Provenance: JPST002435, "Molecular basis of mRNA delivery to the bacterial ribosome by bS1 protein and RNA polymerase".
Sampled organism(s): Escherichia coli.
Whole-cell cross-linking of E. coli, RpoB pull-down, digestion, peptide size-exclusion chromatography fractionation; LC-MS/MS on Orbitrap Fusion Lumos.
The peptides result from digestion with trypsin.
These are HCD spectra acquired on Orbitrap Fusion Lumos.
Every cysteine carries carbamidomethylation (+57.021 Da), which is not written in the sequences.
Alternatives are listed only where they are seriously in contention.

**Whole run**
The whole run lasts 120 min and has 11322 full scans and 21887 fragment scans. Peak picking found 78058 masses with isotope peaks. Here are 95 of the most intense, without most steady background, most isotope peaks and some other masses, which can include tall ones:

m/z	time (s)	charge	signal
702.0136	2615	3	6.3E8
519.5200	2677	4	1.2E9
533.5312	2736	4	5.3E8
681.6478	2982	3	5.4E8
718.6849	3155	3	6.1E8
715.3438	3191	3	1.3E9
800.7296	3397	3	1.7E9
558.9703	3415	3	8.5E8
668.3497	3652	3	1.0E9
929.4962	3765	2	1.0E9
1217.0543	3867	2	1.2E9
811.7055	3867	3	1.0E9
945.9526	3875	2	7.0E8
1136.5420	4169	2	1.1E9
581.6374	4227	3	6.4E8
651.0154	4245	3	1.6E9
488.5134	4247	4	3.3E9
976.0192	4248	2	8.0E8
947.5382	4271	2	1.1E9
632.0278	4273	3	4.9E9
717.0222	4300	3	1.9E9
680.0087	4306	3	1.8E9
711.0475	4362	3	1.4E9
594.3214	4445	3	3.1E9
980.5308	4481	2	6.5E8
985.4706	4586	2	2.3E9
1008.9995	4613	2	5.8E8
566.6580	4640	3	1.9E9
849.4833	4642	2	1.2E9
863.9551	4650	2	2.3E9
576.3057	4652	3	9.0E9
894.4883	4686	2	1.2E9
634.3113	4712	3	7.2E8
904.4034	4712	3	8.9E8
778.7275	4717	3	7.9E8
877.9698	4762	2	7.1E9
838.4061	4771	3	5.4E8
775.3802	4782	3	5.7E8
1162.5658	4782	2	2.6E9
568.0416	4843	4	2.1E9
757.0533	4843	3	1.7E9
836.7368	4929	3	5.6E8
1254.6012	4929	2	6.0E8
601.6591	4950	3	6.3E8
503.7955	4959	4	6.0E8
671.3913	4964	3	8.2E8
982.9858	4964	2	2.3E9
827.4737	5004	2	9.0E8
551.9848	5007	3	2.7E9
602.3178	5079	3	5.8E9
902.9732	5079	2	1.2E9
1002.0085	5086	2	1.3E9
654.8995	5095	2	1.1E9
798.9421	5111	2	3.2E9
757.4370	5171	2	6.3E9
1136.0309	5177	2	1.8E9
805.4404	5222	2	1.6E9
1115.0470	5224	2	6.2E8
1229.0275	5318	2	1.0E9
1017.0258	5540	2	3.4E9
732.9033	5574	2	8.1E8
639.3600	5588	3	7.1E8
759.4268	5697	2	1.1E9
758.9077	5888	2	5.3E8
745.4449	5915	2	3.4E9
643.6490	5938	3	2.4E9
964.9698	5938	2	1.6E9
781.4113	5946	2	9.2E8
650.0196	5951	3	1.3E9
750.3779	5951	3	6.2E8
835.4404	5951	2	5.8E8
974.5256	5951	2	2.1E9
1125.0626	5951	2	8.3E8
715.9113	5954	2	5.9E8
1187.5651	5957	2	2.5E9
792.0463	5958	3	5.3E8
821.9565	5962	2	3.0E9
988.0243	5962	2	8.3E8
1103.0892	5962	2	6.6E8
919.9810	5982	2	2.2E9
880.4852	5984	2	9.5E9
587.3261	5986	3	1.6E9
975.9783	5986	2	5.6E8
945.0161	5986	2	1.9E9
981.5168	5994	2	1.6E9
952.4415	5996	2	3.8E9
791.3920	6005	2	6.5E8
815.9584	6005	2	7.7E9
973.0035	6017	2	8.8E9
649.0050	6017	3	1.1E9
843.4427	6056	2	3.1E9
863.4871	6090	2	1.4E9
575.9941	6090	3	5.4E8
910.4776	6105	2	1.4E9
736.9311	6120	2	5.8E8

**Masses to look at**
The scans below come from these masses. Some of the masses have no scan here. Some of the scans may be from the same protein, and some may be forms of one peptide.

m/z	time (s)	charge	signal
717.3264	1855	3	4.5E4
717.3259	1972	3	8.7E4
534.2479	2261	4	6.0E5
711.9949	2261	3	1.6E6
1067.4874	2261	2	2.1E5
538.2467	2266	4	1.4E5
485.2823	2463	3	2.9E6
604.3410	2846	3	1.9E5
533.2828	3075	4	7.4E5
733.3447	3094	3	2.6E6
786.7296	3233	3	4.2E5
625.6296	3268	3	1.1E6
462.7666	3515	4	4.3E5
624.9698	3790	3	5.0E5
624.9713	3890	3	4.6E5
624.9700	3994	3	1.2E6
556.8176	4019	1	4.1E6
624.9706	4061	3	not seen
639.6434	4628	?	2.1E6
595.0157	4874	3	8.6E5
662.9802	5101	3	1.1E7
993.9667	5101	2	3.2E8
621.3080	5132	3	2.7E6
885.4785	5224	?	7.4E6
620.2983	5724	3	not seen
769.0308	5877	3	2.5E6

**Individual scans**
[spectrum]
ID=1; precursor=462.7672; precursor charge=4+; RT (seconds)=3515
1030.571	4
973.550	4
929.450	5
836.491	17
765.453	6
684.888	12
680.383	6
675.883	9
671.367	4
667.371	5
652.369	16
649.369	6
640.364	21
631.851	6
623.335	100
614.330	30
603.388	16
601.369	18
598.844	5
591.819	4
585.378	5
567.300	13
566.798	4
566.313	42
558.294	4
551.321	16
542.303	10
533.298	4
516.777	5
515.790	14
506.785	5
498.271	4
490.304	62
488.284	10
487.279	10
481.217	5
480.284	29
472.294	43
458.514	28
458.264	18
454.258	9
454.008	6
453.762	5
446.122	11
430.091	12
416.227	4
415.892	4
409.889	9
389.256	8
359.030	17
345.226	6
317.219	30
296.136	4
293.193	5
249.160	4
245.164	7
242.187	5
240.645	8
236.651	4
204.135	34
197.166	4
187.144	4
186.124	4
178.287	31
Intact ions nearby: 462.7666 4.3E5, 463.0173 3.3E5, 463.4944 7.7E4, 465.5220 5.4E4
Interpreted peaks: 186.124: b3-H2O 2+ | 204.135: y2 | 236.651: b4-H2O 2+ | 240.645: y4 2+ | 242.187: b2 | 293.193: b5-H2O 2+ | 296.136: int. TGH | 317.219: y3 | 389.256: b3 | 415.892: y12 3+ | 416.227: y12 3+ iso1 | 458.264: prec-H2O 4+ | 458.514: prec-NH3 4+ | 472.294: b4-H2O | 480.284: y4 | 487.279: y9 2+ | 490.304: b4 | 498.271: b9-NH3 2+ | 506.785: b9 2+ | 515.790: y10 2+ | 533.298: b10-H2O 2+ | 542.303: b10 2+ | 551.321: y5 | 566.313: y11 2+ | 585.378: b5-H2O | 598.844: b11 2+ | 603.388: b5 | 614.330: y12-H2O 2+ | 623.335: y12 2+ | 640.364: b12-H2O 2+ | 649.369: b12 2+ | 652.369: y6 | 671.367: y13-NH3 2+ | 675.883: b13-H2O 2+ | 684.888: b13 2+ | 765.453: y7 | 836.491: y8 | 973.550: y9 | 1030.571: y10
Possible peptides:
  KLFTLNTGHAITAYLGK (confidence 99%)

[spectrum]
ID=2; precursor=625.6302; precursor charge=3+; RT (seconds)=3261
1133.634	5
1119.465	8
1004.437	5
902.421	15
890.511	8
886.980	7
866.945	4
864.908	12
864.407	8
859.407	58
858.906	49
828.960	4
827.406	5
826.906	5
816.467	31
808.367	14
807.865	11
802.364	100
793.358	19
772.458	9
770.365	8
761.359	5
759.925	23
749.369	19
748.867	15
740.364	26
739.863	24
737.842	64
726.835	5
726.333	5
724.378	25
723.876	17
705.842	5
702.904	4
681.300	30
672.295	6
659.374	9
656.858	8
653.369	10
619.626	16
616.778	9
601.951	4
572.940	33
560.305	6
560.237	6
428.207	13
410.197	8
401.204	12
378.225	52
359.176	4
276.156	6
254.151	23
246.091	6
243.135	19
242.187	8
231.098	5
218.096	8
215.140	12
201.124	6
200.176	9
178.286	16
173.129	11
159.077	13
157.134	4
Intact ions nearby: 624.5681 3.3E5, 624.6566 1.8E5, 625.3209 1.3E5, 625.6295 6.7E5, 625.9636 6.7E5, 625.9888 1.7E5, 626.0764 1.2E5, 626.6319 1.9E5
Interpreted peaks: 159.077: b2 | 254.151: b3-H2O | 276.156: y2 | 401.204: b4 | 560.237: y9 2+ | 572.940: y14 3+ | 601.951: y15 3+ | 616.778: y10 2+ | 619.626: prec-H2O 3+ | 672.295: y11-H2O 2+ | 681.300: y11 2+ | 705.842: y12-CH4SO 2+ | 726.835: b13-H2O 2+ | 737.842: y12 2+ | 770.365: y13-CH4SO 2+ | 793.358: y13-H2O 2+ | 802.364: y13 2+ | 826.906: y14-CH4SO 2+ | 858.906: y14 2+ | 859.407: y14 2+ iso1 | 902.421: y15 2+ | 1004.437: y8 | 1119.465: y9
Possible peptides:
  ASIEIEIDHDVM[+15.9949]TEEK (confidence 99%)
Probably mixed in: HKAEYTPHVDTGDYIIVLNADK, charge 4, m/z 625.57; its peaks: 560.305: y5 | 659.374: y6 | 772.458: y7 | 827.406: b7

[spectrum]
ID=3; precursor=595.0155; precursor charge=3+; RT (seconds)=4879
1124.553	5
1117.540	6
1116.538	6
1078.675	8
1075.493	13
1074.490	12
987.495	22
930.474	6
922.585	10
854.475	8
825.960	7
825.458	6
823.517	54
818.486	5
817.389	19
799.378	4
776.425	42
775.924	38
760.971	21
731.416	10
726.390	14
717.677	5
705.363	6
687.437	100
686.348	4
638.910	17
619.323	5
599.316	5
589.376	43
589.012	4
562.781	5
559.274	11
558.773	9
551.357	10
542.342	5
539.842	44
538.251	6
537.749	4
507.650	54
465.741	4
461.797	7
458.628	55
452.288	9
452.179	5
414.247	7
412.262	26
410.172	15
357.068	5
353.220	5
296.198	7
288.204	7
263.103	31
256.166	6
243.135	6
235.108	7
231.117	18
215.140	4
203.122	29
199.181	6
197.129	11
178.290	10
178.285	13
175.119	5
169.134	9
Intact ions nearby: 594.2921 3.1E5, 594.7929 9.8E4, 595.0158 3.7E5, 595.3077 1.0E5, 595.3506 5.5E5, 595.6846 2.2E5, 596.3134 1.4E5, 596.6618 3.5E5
Interpreted peaks: 169.134: int. PV-CO | 175.119: y1 | 197.129: int. PV | 235.108: a2 | 256.166: int. VVG | 263.103: b2 | 296.198: int. PVV | 353.220: int. PVVG | 410.172: b3 | 412.262: y8 2+ | 414.247: y4 | 452.288: int. PVVGV | 458.628: y14 3+ | 461.797: y9 2+ | 507.650: y15 3+ | 539.842: y11 2+ | 542.342: y5 | 551.357: int. PVVGVV | 589.012: prec-H2O 3+ | 589.376: y12 2+ | 638.910: y13 2+ | 687.437: y14 2+ | 705.363: b6 | 760.971: y15 2+ | 818.486: y16 2+ | 823.517: y8 | 922.585: y9 | 1078.675: y11
Possible peptides:
  FDFPVVGVVPAIKPAAR (confidence 99%)

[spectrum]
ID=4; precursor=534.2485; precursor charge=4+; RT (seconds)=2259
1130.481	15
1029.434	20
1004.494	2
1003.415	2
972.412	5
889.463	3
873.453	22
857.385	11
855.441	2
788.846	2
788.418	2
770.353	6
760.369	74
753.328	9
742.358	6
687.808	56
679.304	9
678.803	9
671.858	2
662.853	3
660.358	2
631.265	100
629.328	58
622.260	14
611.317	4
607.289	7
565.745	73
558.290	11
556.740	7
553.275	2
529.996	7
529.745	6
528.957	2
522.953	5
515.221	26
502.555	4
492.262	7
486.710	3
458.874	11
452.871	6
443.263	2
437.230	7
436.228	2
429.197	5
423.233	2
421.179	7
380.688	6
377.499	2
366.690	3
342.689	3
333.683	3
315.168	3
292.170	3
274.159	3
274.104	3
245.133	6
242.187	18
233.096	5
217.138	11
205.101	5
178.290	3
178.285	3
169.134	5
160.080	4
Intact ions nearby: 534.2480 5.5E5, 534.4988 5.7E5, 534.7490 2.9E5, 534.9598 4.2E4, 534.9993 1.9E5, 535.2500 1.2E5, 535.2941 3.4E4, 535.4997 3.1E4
Interpreted peaks: 205.101: int. MT-CO | 217.138: int. ML-CO | 233.096: int. MT | 245.133: int. ML | 274.104: int. TGD | 315.168: b6 2+ | 377.499: y10 3+ | 380.688: b7 2+ | 421.179: y11 3+ | 429.197: y7 2+ | 437.230: b8 2+ | 443.263: b4 | 458.874: y12 3+ | 486.710: y8 2+ | 492.262: y4 | 502.555: y13 3+ | 515.221: y9 2+ | 529.745: prec-H2O 4+ | 529.996: prec-NH3 4+ | 553.275: b10 2+ | 556.740: y10-H2O 2+ | 558.290: b5 | 565.745: y10 2+ | 607.289: y5 | 611.317: b6-H2O | 622.260: y11-H2O 2+ | 629.328: b6 | 631.265: y11 2+ | 678.803: y12-H2O 2+ | 679.304: y12-H2O 2+ iso1 | 687.808: y12 2+ | 742.358: b7-H2O | 753.328: y13 2+ | 760.369: b7 | 770.353: y6 | 788.846: y14 2+ | 855.441: b8-H2O | 857.385: y7 | 873.453: b8 | 972.412: y8 | 1004.494: b9 | 1029.434: y9 | 1130.481: y10
Possible peptides:
  KQSVDAMLMTGDSYDCGKK (confidence 99%)

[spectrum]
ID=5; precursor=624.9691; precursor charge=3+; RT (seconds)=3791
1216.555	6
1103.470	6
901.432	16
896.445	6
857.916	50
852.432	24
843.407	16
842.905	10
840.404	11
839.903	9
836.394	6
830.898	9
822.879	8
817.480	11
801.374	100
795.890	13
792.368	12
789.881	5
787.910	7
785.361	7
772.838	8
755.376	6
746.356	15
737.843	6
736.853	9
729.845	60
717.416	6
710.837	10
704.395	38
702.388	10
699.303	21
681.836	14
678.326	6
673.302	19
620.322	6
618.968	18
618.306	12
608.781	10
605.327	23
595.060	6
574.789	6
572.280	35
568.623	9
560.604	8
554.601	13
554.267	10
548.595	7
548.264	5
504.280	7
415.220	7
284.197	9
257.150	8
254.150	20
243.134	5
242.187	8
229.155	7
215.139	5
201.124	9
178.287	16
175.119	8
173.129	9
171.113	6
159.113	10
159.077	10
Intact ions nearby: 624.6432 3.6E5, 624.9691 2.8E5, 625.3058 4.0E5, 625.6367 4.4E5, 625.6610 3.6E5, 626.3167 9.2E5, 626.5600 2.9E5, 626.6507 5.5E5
Interpreted peaks: 159.077: b2 | 254.150: b3-H2O | 415.220: b4 | 572.280: y14 3+ | 608.781: y10 2+ | 618.968: prec-H2O 3+ | 673.302: y11 2+ | 729.845: y12 2+ | 792.368: y13-H2O 2+ | 801.374: y13 2+ | 857.916: y14 2+ | 901.432: y15 2+ | 1103.470: y9 | 1216.555: y10
Possible peptides:
  ASIE[+14.0157]IEIDHDVMTEEK (confidence 40%)

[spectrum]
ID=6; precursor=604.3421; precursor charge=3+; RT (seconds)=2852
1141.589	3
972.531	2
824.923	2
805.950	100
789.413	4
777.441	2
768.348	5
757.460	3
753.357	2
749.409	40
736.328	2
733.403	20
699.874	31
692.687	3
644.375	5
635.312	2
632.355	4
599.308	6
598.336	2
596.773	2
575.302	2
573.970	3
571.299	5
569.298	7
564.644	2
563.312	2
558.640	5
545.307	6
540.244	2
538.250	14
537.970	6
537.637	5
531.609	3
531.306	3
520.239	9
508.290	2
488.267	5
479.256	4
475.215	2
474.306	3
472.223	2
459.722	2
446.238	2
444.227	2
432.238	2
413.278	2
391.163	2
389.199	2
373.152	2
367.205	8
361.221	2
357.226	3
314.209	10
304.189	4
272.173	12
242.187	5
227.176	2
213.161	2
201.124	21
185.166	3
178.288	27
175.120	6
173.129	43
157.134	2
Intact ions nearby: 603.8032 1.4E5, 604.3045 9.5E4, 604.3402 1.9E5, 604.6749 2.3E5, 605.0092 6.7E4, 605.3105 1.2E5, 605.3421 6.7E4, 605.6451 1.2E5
Interpreted peaks: 173.129: a2 | 175.120: y1 | 185.166: int. LV-CO | 201.124: b2 | 213.161: int. LV | 227.176: int. IL | 314.209: b3 | 357.226: int. VTR | 361.221: y3 | 413.278: b4 | 474.306: y4 | 479.256: y9 2+ | 531.306: b11-H2O 2+ | 537.637: y15 3+ | 537.970: y15 3+ iso1 | 571.299: y11 2+ | 598.336: prec-H2O 3+ | 699.874: y13 2+ | 749.409: y14 2+ | 789.413: y7 | 805.950: y15 2+ | 1141.589: y11
Possible peptides:
  SILVTRPSPAGEELVSR (confidence 99%)

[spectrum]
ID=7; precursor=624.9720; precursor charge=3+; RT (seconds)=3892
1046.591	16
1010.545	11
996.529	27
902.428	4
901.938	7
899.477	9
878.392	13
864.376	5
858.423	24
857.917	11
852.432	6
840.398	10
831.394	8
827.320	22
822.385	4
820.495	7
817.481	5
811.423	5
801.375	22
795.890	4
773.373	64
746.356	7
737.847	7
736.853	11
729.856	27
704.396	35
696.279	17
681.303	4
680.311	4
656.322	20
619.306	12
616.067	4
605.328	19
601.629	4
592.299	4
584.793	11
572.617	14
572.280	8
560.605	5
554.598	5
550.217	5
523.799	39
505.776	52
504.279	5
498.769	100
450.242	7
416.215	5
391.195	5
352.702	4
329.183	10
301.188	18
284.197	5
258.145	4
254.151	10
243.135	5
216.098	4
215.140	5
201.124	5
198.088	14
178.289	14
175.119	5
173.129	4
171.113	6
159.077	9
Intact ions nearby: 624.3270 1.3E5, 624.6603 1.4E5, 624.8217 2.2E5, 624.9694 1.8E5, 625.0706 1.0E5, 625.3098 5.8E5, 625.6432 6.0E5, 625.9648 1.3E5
Interpreted peaks: no assignments
Possible peptides: unassigned

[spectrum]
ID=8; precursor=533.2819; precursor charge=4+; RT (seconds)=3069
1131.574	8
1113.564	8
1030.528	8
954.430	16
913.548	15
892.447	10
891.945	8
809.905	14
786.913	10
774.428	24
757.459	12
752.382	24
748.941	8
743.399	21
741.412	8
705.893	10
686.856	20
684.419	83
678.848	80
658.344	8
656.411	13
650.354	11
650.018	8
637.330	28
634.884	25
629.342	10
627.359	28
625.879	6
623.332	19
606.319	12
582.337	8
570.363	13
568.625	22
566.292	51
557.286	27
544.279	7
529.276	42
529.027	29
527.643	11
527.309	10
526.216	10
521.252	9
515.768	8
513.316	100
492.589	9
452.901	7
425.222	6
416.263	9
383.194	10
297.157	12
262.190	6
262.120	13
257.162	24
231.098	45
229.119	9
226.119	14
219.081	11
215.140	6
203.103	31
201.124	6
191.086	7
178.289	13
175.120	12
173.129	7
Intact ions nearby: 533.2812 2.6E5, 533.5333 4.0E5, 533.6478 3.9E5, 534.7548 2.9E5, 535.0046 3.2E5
Interpreted peaks: 175.120: y1 | 257.162: y4 2+ | 416.263: y3 | 452.901: b12 3+ | 513.316: y4 | 515.768: b9 2+ | 529.027: prec-NH3 4+ | 529.276: prec-NH3 4+ iso1 | 557.286: b10-H2O 2+ | 566.292: b10 2+ | 627.359: y5 | 678.848: b12 2+ | 752.382: b13 2+ | 774.428: y6 | 1030.528: b9 | 1113.564: b10-H2O | 1131.574: b10
Possible peptides:
  CLLQHHAGITPQFNPLQR (confidence 90%)

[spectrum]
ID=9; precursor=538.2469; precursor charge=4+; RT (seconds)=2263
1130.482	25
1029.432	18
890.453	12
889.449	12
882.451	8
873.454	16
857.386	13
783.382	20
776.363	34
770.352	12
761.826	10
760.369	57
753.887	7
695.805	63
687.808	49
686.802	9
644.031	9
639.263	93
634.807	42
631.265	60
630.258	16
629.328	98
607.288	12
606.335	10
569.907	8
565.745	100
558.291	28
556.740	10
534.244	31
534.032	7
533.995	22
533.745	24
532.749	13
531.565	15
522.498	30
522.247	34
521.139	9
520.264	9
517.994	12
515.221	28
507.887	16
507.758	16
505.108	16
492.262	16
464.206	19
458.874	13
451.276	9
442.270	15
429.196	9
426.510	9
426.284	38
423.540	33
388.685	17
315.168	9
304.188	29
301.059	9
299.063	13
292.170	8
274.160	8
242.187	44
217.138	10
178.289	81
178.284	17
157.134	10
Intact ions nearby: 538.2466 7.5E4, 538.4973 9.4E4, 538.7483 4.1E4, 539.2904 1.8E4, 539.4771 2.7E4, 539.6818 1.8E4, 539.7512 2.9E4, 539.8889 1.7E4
Against scan 4, this peptide measures about 15.99 Da heavier. The peaks in common include that scan's y7 2+, y9, y9 2+, y10, y10 2+, y11 2+, y12 2+ and y12 3+. Moved by the same mass, divided by the ion's charge: that scan's b7 to 776.363, b7 2+ to 388.685, b8 to 889.449, y13 3+ to 507.887.
Interpreted peaks: 315.168: b6 2+ | 388.685: b7 2+ | 429.196: y7 2+ | 458.874: y12 3+ | 492.262: y4 | 507.887: y13 3+ | 515.221: y9 2+ | 522.247: prec-CH4SO 4+ | 522.498: prec-CH4SO 4+ iso1 | 531.565: y14 3+ | 533.745: prec-H2O 4+ | 533.995: prec-NH3 4+ | 534.244: prec-NH3 4+ iso1 | 556.740: y10-H2O 2+ | 558.291: b5 | 565.745: y10 2+ | 569.907: y15 3+ | 607.288: y5 | 629.328: b6 | 631.265: y11 2+ | 687.808: y12 2+ | 770.352: y6 | 776.363: b7 | 857.386: y7 | 889.449: b8 | 890.453: b8 iso1 | 1029.432: y9 | 1130.482: y10
Possible peptides:
  KQSVDAM[+15.9949]LMTGDSYDCGKK (confidence 75%)
  KQSVDAMLM[+15.9949]TGDSYDCGKK (confidence 20%)
Localization is not certain.

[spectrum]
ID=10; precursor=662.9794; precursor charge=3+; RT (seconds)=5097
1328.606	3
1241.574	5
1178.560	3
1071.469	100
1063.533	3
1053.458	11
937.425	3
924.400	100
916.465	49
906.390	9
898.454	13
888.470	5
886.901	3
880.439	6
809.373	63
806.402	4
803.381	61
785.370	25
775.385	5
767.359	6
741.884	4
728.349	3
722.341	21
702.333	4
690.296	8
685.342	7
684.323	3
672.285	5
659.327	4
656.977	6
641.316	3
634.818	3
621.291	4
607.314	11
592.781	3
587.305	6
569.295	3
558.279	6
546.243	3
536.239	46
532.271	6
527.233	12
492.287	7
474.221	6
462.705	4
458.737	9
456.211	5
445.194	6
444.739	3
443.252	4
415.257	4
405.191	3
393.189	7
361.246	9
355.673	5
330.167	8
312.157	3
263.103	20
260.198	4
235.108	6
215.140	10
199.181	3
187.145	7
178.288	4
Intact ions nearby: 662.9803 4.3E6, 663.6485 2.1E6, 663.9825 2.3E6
Interpreted peaks: 187.145: a2 | 215.140: b2 | 235.108: int. FD-CO | 260.198: y2 | 263.103: int. FD | 312.157: b3-H2O | 330.167: b3 | 361.246: y3 | 405.191: y7 2+ | 415.257: a4 | 443.252: b4 | 445.194: int. TDID | 462.705: y8 2+ | 492.287: y4 | 527.233: y9-H2O 2+ | 536.239: y9 2+ | 558.279: b5 | 592.781: y10 2+ | 607.314: y5 | 621.291: y11 2+ | 641.316: b6-H2O | 656.977: prec-H2O 3+ | 659.327: b6 | 722.341: y6 | 728.349: b7-H2O | 775.385: a8 | 785.370: b8-H2O | 803.381: b8 | 809.373: y7 | 886.901: y16 2+ | 888.470: a9 | 898.454: b9-H2O | 906.390: y8-H2O | 916.465: b9 | 924.400: y8 | 937.425: y17 2+ | 1053.458: y9-H2O | 1063.533: b10 | 1071.469: y9 | 1178.560: b11 | 1241.574: y11 | 1328.606: y12
Possible peptides:
  ITDIDTSGIFDSDDMTIK (confidence 99%)

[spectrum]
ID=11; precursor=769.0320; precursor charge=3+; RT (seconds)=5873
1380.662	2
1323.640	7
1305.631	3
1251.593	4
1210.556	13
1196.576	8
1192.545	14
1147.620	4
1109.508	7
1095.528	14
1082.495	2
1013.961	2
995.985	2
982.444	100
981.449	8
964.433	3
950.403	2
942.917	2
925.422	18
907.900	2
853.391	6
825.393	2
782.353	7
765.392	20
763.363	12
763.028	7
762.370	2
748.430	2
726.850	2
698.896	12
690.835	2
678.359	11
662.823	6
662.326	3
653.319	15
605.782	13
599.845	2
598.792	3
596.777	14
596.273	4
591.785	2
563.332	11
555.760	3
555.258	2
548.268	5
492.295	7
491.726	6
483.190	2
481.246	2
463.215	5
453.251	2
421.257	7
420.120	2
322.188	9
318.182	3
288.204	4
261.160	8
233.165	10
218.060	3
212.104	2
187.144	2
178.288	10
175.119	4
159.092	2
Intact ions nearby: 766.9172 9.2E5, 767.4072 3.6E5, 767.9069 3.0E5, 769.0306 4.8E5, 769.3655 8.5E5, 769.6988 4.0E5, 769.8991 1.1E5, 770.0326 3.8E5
Interpreted peaks: 159.092: imm. W | 596.777: y10-H2O 2+ | 605.782: y10 2+ | 726.850: y12 2+ | 762.370: y13 2+ | 763.028: prec-H2O 3+ | 763.363: prec-NH3 3+ | 1192.545: y10-H2O | 1210.556: y10
Possible peptides:
  TRNSWHANKGEYDFSHEVK (confidence 40%)

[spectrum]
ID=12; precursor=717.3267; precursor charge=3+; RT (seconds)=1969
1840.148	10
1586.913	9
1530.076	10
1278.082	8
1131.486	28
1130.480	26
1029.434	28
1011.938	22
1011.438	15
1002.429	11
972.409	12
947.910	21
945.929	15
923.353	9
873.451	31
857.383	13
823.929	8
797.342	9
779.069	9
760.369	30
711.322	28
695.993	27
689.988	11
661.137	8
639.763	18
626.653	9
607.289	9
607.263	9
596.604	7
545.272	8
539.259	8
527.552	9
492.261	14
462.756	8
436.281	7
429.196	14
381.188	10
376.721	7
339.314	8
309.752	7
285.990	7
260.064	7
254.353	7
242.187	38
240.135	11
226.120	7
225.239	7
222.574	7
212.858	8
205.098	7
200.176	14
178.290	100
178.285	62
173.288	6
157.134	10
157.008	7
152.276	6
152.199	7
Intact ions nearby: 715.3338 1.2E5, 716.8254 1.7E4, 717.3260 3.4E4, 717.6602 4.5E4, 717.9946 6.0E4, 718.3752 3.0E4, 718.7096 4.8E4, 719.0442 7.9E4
Compared with scan 4, the neutral mass is about 15.99 Da heavier. Recurring here: that scan's b8, y4, y5, y7, y7 2+, y8, y9 and y10.
Interpreted peaks: 240.135: b2-NH3 | 429.196: y7 2+ | 492.261: y4 | 607.289: y5 | 695.993: prec-CH4SO 3+ | 711.322: prec-H2O 3+ | 760.369: b7 | 857.383: y7 | 873.451: b8 | 972.409: y8 | 1002.429: b18 2+ | 1011.438: y18 2+ | 1011.938: y18 2+ iso1 | 1029.434: y9 | 1130.480: y10 | 1131.486: y10 iso1
Possible peptides:
  KQSVDAMLM[+15.9949]TGDSYDCGKK (confidence 99%)

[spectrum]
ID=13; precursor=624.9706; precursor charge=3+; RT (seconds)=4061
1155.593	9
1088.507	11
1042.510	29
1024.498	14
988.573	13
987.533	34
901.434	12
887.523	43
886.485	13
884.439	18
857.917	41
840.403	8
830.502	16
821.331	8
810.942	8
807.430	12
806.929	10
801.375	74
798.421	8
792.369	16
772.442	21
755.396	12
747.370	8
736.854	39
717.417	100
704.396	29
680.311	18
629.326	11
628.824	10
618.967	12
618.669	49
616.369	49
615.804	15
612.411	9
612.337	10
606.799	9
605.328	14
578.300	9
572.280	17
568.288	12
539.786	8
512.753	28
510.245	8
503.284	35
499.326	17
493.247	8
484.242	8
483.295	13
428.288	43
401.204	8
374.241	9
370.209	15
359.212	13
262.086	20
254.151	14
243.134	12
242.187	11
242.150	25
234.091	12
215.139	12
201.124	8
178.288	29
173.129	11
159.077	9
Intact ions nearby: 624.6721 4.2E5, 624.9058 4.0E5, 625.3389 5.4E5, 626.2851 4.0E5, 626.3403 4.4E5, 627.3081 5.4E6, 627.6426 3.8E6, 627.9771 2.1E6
Interpreted peaks: 159.077: b2 | 254.151: b3-H2O | 401.204: b4 | 572.280: y14 3+ | 618.967: prec-H2O 3+ | 680.311: y11 2+ | 736.854: y12 2+ | 792.369: b14 2+ | 801.375: y13 2+ | 857.917: y14 2+ | 901.434: y15 2+
Possible peptides:
  ASIEIEIDHDVMTEE[+14.0157]K (confidence 15%)
  ASIEIEIDHDVMTE[+14.0157]EK (confidence 10%)
  ASIEIE[+14.0157]IDHDVMTEEK (confidence 5%)
Localization is not certain.

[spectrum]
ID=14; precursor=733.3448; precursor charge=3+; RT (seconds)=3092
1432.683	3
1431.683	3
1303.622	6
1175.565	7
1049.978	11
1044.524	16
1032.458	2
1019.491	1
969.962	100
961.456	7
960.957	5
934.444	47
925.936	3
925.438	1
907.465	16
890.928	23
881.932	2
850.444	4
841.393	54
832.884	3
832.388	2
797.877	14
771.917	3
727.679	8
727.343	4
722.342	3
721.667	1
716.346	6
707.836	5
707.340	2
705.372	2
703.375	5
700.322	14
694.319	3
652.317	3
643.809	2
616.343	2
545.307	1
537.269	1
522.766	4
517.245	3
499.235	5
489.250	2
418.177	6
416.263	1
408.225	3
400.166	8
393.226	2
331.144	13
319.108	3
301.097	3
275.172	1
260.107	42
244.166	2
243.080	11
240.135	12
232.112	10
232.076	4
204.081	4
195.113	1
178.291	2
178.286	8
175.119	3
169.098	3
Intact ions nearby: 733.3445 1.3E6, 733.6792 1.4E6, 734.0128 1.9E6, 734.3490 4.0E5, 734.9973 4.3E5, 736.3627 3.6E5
Interpreted peaks: 175.119: y1 | 204.081: int. CA-CO | 232.076: int. CA | 232.112: a2 | 260.107: b2 | 301.097: int. CAS-H2O | 319.108: int. CAS | 331.144: b3 | 400.166: b4-H2O | 416.263: y3 | 418.177: b4 | 489.250: a5 | 499.235: b5-H2O | 517.245: b5 | 522.766: y9 2+ | 545.307: y4 | 616.343: y5 | 652.317: y11 2+ | 700.322: y18 3+ | 703.375: y6 | 707.340: y12-H2O 2+ | 707.836: y12-NH3 2+ | 716.346: y12 2+ | 727.343: prec-H2O 3+ | 727.679: prec-H2O 3+ iso1 | 797.877: y13 2+ | 832.388: y14-H2O 2+ | 832.884: y14-NH3 2+ | 841.393: y14 2+ | 850.444: y7 | 890.928: y15 2+ | 907.465: y8 | 925.438: y16-H2O 2+ | 925.936: y16-NH3 2+ | 934.444: y16 2+ | 960.957: y17-H2O 2+ | 961.456: y17-NH3 2+ | 969.962: y17 2+ | 1044.524: y9 | 1049.978: y18 2+ | 1175.565: y10 | 1303.622: y11 | 1431.683: y12 | 1432.683: y12 iso1
Possible peptides:
  VCASVSYQQMHGFSAEQLR (confidence 99%)

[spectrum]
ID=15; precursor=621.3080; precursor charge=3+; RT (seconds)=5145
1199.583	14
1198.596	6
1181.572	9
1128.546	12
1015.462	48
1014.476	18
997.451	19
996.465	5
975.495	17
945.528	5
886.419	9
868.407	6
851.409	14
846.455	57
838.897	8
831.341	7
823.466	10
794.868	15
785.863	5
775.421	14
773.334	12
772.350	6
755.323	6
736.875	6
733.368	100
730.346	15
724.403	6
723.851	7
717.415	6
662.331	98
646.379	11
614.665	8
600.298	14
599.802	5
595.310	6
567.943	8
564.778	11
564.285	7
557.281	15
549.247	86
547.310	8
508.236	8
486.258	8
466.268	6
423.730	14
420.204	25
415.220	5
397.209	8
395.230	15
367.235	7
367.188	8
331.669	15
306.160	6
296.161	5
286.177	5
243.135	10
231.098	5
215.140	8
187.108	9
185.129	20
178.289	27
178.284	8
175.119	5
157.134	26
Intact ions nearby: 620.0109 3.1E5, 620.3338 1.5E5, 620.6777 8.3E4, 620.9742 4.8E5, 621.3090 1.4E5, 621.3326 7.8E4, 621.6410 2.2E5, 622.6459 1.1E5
Interpreted peaks: no assignments
Possible peptides: not identified

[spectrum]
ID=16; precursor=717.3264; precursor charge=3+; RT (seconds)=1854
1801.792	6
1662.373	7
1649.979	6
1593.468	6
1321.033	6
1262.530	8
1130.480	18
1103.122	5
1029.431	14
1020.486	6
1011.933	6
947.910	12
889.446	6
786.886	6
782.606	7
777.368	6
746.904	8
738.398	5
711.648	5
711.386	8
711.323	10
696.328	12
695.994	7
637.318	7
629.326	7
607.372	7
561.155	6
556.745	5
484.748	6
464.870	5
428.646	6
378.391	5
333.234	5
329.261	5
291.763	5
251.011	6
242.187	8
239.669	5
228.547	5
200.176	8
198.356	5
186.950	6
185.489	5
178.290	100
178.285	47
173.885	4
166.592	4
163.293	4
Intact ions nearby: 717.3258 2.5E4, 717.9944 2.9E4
Against scan 4, this peptide measures about 15.99 Da heavier. The peaks in common include scan 4's b6, y9 and y10. Moved by the same mass: that scan's b8 to 889.446, b9 to 1020.486.
Interpreted peaks: 629.326: b6 | 695.994: prec-CH4SO 3+ | 696.328: prec-CH4SO 3+ iso1 | 711.323: prec-H2O 3+ | 711.648: prec-NH3 3+ | 889.446: b8 | 1020.486: b9 | 1029.431: y9 | 1130.480: y10
Possible peptides:
  KQSVDAM[+15.9949]LMTGDSYDCGKK (confidence 55%)

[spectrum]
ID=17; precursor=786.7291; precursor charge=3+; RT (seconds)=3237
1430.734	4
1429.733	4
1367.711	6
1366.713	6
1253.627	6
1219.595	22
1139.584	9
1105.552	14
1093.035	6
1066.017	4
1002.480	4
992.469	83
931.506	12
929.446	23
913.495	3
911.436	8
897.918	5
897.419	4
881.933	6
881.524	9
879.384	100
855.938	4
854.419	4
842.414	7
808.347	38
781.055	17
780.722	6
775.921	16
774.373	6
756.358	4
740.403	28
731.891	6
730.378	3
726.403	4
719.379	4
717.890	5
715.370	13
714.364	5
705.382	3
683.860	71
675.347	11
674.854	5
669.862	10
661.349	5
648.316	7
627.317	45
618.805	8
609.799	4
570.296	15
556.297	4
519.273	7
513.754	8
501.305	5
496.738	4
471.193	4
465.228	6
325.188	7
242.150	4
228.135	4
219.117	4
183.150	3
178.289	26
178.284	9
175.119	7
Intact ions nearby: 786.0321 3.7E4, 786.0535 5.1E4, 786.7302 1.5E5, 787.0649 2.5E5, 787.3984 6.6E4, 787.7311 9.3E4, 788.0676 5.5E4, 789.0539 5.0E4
Interpreted peaks: 175.119: y1 | 228.135: int. LN | 325.188: int. PLN | 465.228: b8 2+ | 496.738: y8 2+ | 513.754: b9 2+ | 519.273: y4 | 570.296: b10 2+ | 618.805: b11-NH3 2+ | 627.317: b11 2+ | 648.316: y5 | 674.854: b12-H2O 2+ | 675.347: b12-NH3 2+ | 683.860: b12 2+ | 715.370: y12 2+ | 731.891: b13-NH3 2+ | 740.403: b13 2+ | 775.921: b14 2+ | 780.722: prec-H2O 3+ | 781.055: prec-NH3 3+ | 808.347: y6 | 842.414: b7 | 855.938: b15 2+ | 879.384: y7 | 911.436: b8-H2O | 929.446: b8 | 992.469: y8 | 1093.035: y19-NH3 2+ | 1105.552: y9 | 1139.584: b10 | 1219.595: y10 | 1253.627: b11 | 1366.713: b12 | 1367.711: b12 iso1 | 1429.733: y12 | 1430.734: y12 iso1
Possible peptides:
  RKEQGNESPLNIIACENMVR (confidence 99%)

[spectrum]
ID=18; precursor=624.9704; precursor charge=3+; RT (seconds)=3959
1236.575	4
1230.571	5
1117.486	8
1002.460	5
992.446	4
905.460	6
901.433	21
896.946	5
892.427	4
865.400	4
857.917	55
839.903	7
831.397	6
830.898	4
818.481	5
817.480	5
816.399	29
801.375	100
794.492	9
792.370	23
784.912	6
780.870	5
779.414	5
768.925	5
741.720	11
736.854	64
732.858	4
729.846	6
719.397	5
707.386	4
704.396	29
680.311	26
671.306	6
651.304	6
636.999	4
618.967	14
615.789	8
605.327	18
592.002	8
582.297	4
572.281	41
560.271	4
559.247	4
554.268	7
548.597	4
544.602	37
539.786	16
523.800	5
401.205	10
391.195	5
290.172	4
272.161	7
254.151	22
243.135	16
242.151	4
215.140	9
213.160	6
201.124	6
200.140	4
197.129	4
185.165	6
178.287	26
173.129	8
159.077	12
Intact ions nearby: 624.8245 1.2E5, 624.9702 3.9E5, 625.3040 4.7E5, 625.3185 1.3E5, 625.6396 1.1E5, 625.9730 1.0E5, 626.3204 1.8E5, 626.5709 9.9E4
Compared with scan 2, the neutral mass is about 1.98 Da lighter. Shared peaks include that scan's b2 and b4. Shifted by that mass, divided by the ion's charge: scan 2's y8 to 1002.460, y9 to 1117.486, y9 2+ to 559.247, y10 2+ to 615.789, y11 2+ to 680.311.
Interpreted peaks: 159.077: b2 | 173.129: int. SI-CO | 201.124: int. SI | 215.140: int. IE-CO | 243.135: int. IE | 254.151: b3-H2O | 272.161: b3 | 290.172: y2 | 401.205: b4 | 559.247: y9 2+ | 572.281: y14 3+ | 615.789: y10 2+ | 618.967: prec-H2O 3+ | 651.304: y5 | 671.306: y11-H2O 2+ | 680.311: y11 2+ | 736.854: y12 2+ | 792.370: b14 2+ | 801.375: y13 2+ | 857.917: y14 2+ | 865.400: y7 | 892.427: y15-H2O 2+ | 901.433: y15 2+ | 1002.460: y8 | 1117.486: y9 | 1230.571: y10
Possible peptides:
  ASIEIEIDHDVMTEE[+14.0157]K (confidence 85%)

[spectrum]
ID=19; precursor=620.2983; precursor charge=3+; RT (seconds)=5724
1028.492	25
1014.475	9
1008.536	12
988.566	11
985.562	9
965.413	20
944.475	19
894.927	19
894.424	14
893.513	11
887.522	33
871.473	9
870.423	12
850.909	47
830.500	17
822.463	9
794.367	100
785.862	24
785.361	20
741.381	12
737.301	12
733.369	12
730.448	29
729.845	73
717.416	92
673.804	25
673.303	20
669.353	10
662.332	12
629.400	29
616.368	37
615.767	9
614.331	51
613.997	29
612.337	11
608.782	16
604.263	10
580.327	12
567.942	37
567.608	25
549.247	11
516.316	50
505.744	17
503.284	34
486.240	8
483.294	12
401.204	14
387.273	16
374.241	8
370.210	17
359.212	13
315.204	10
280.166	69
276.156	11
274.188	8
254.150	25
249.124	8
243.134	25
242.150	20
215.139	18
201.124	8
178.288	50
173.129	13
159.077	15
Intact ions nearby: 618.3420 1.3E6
Relative to scan 18, this peptide measures about 14.02 Da lighter. The peaks in common include scan 18's b2 and b4. Moved by the same mass, divided by the ion's charge: that scan's y2 to 276.156, y10 2+ to 608.782, y11 2+ to 673.303, y12 2+ to 729.845, y13 2+ to 794.367.
Interpreted peaks: 159.077: b2 | 254.150: b3-H2O | 276.156: y2 | 401.204: b4 | 567.608: y14 3+ | 567.942: y14 3+ iso1 | 608.782: y10 2+ | 673.303: y11 2+ | 673.804: y11 2+ iso1 | 729.845: y12 2+ | 785.361: y13-H2O 2+ | 785.862: y13-H2O 2+ iso1 | 794.367: y13 2+ | 850.909: y14 2+ | 894.424: y15 2+ | 894.927: y15 2+ iso1
Possible peptides:
  ASIEIEIDHDVMTEEK (confidence 90%)
Probably mixed in: LQQIEEETGLTIEQVK, charge 3, m/z 620.00; its peaks: 242.150: b2 | 370.210: b3 | 374.241: y3 | 483.294: b4 | 503.284: y4 | 612.337: b5 | 616.368: y5 | 717.416: y6 | 741.381: b6 | 830.500: y7 | 870.423: b7 | 887.522: y8 | 988.566: y9 | 1028.492: b9

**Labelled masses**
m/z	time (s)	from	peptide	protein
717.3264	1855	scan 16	KQSVDAM[+15.9949]LMTGDSYDCGKK (uncertain)	galF, if the peptide is right
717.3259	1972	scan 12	KQSVDAMLM[+15.9949]TGDSYDCGKK	galF
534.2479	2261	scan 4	KQSVDAMLMTGDSYDCGKK	galF
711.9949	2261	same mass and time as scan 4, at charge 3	KQSVDAMLMTGDSYDCGKK	galF
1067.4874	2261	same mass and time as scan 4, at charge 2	KQSVDAMLMTGDSYDCGKK	galF
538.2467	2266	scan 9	KQSVDAM[+15.9949]LMTGDSYDCGKK (site uncertain)	galF
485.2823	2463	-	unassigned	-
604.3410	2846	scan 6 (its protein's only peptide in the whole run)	SILVTRPSPAGEELVSR	hemD (rests on one peptide)
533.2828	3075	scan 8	CLLQHHAGITPQFNPLQR	csiE
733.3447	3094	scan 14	VCASVSYQQMHGFSAEQLR	dsdA
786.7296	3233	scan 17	RKEQGNESPLNIIACENMVR	mtlD
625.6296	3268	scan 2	ASIEIEIDHDVM[+15.9949]TEEK	Single stranded DNA-binding protein (A0A0H3JDB0)
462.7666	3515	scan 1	KLFTLNTGHAITAYLGK	mtlD
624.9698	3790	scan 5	ASIE[+14.0157]IEIDHDVMTEEK (only a guess)	Single stranded DNA-binding protein (A0A0H3JDB0), if the peptide is right
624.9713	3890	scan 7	unassigned	-
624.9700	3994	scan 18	ASIEIEIDHDVMTEE[+14.0157]K	Single stranded DNA-binding protein (A0A0H3JDB0)
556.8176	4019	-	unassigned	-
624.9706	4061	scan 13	ASIEIEIDHDVMTEE[+14.0157]K (only a guess)	Single stranded DNA-binding protein (A0A0H3JDB0), if the peptide is right
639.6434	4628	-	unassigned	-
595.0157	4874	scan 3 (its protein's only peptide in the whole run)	FDFPVVGVVPAIKPAAR	murI (rests on one peptide)
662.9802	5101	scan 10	ITDIDTSGIFDSDDMTIK	Single stranded DNA-binding protein (A0A0H3JDB0)
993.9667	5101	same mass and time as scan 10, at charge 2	ITDIDTSGIFDSDDMTIK	Single stranded DNA-binding protein (A0A0H3JDB0)
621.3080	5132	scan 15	unassigned	-
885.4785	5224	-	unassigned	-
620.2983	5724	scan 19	ASIEIEIDHDVMTEEK	Single stranded DNA-binding protein (A0A0H3JDB0)
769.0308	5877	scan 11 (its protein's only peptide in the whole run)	TRNSWHANKGEYDFSHEVK (only a guess)	ydiJ, if the peptide is right (rests on one peptide)

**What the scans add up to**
- Scans 1 and 17: 2 peptides of Mannitol-1-phosphate 5-dehydrogenase (mtlD, P09424). These scans cover residues 106-125 and 212-228 of its 382 residues.
- Scans 2, 10, 18 and 19: 2 peptides of Single stranded DNA-binding protein (ECs_1179, A0A0H3JDB0). These scans cover residues 15-30 and 103-120 of its 122 residues. Scans 5 and 13 may belong here too.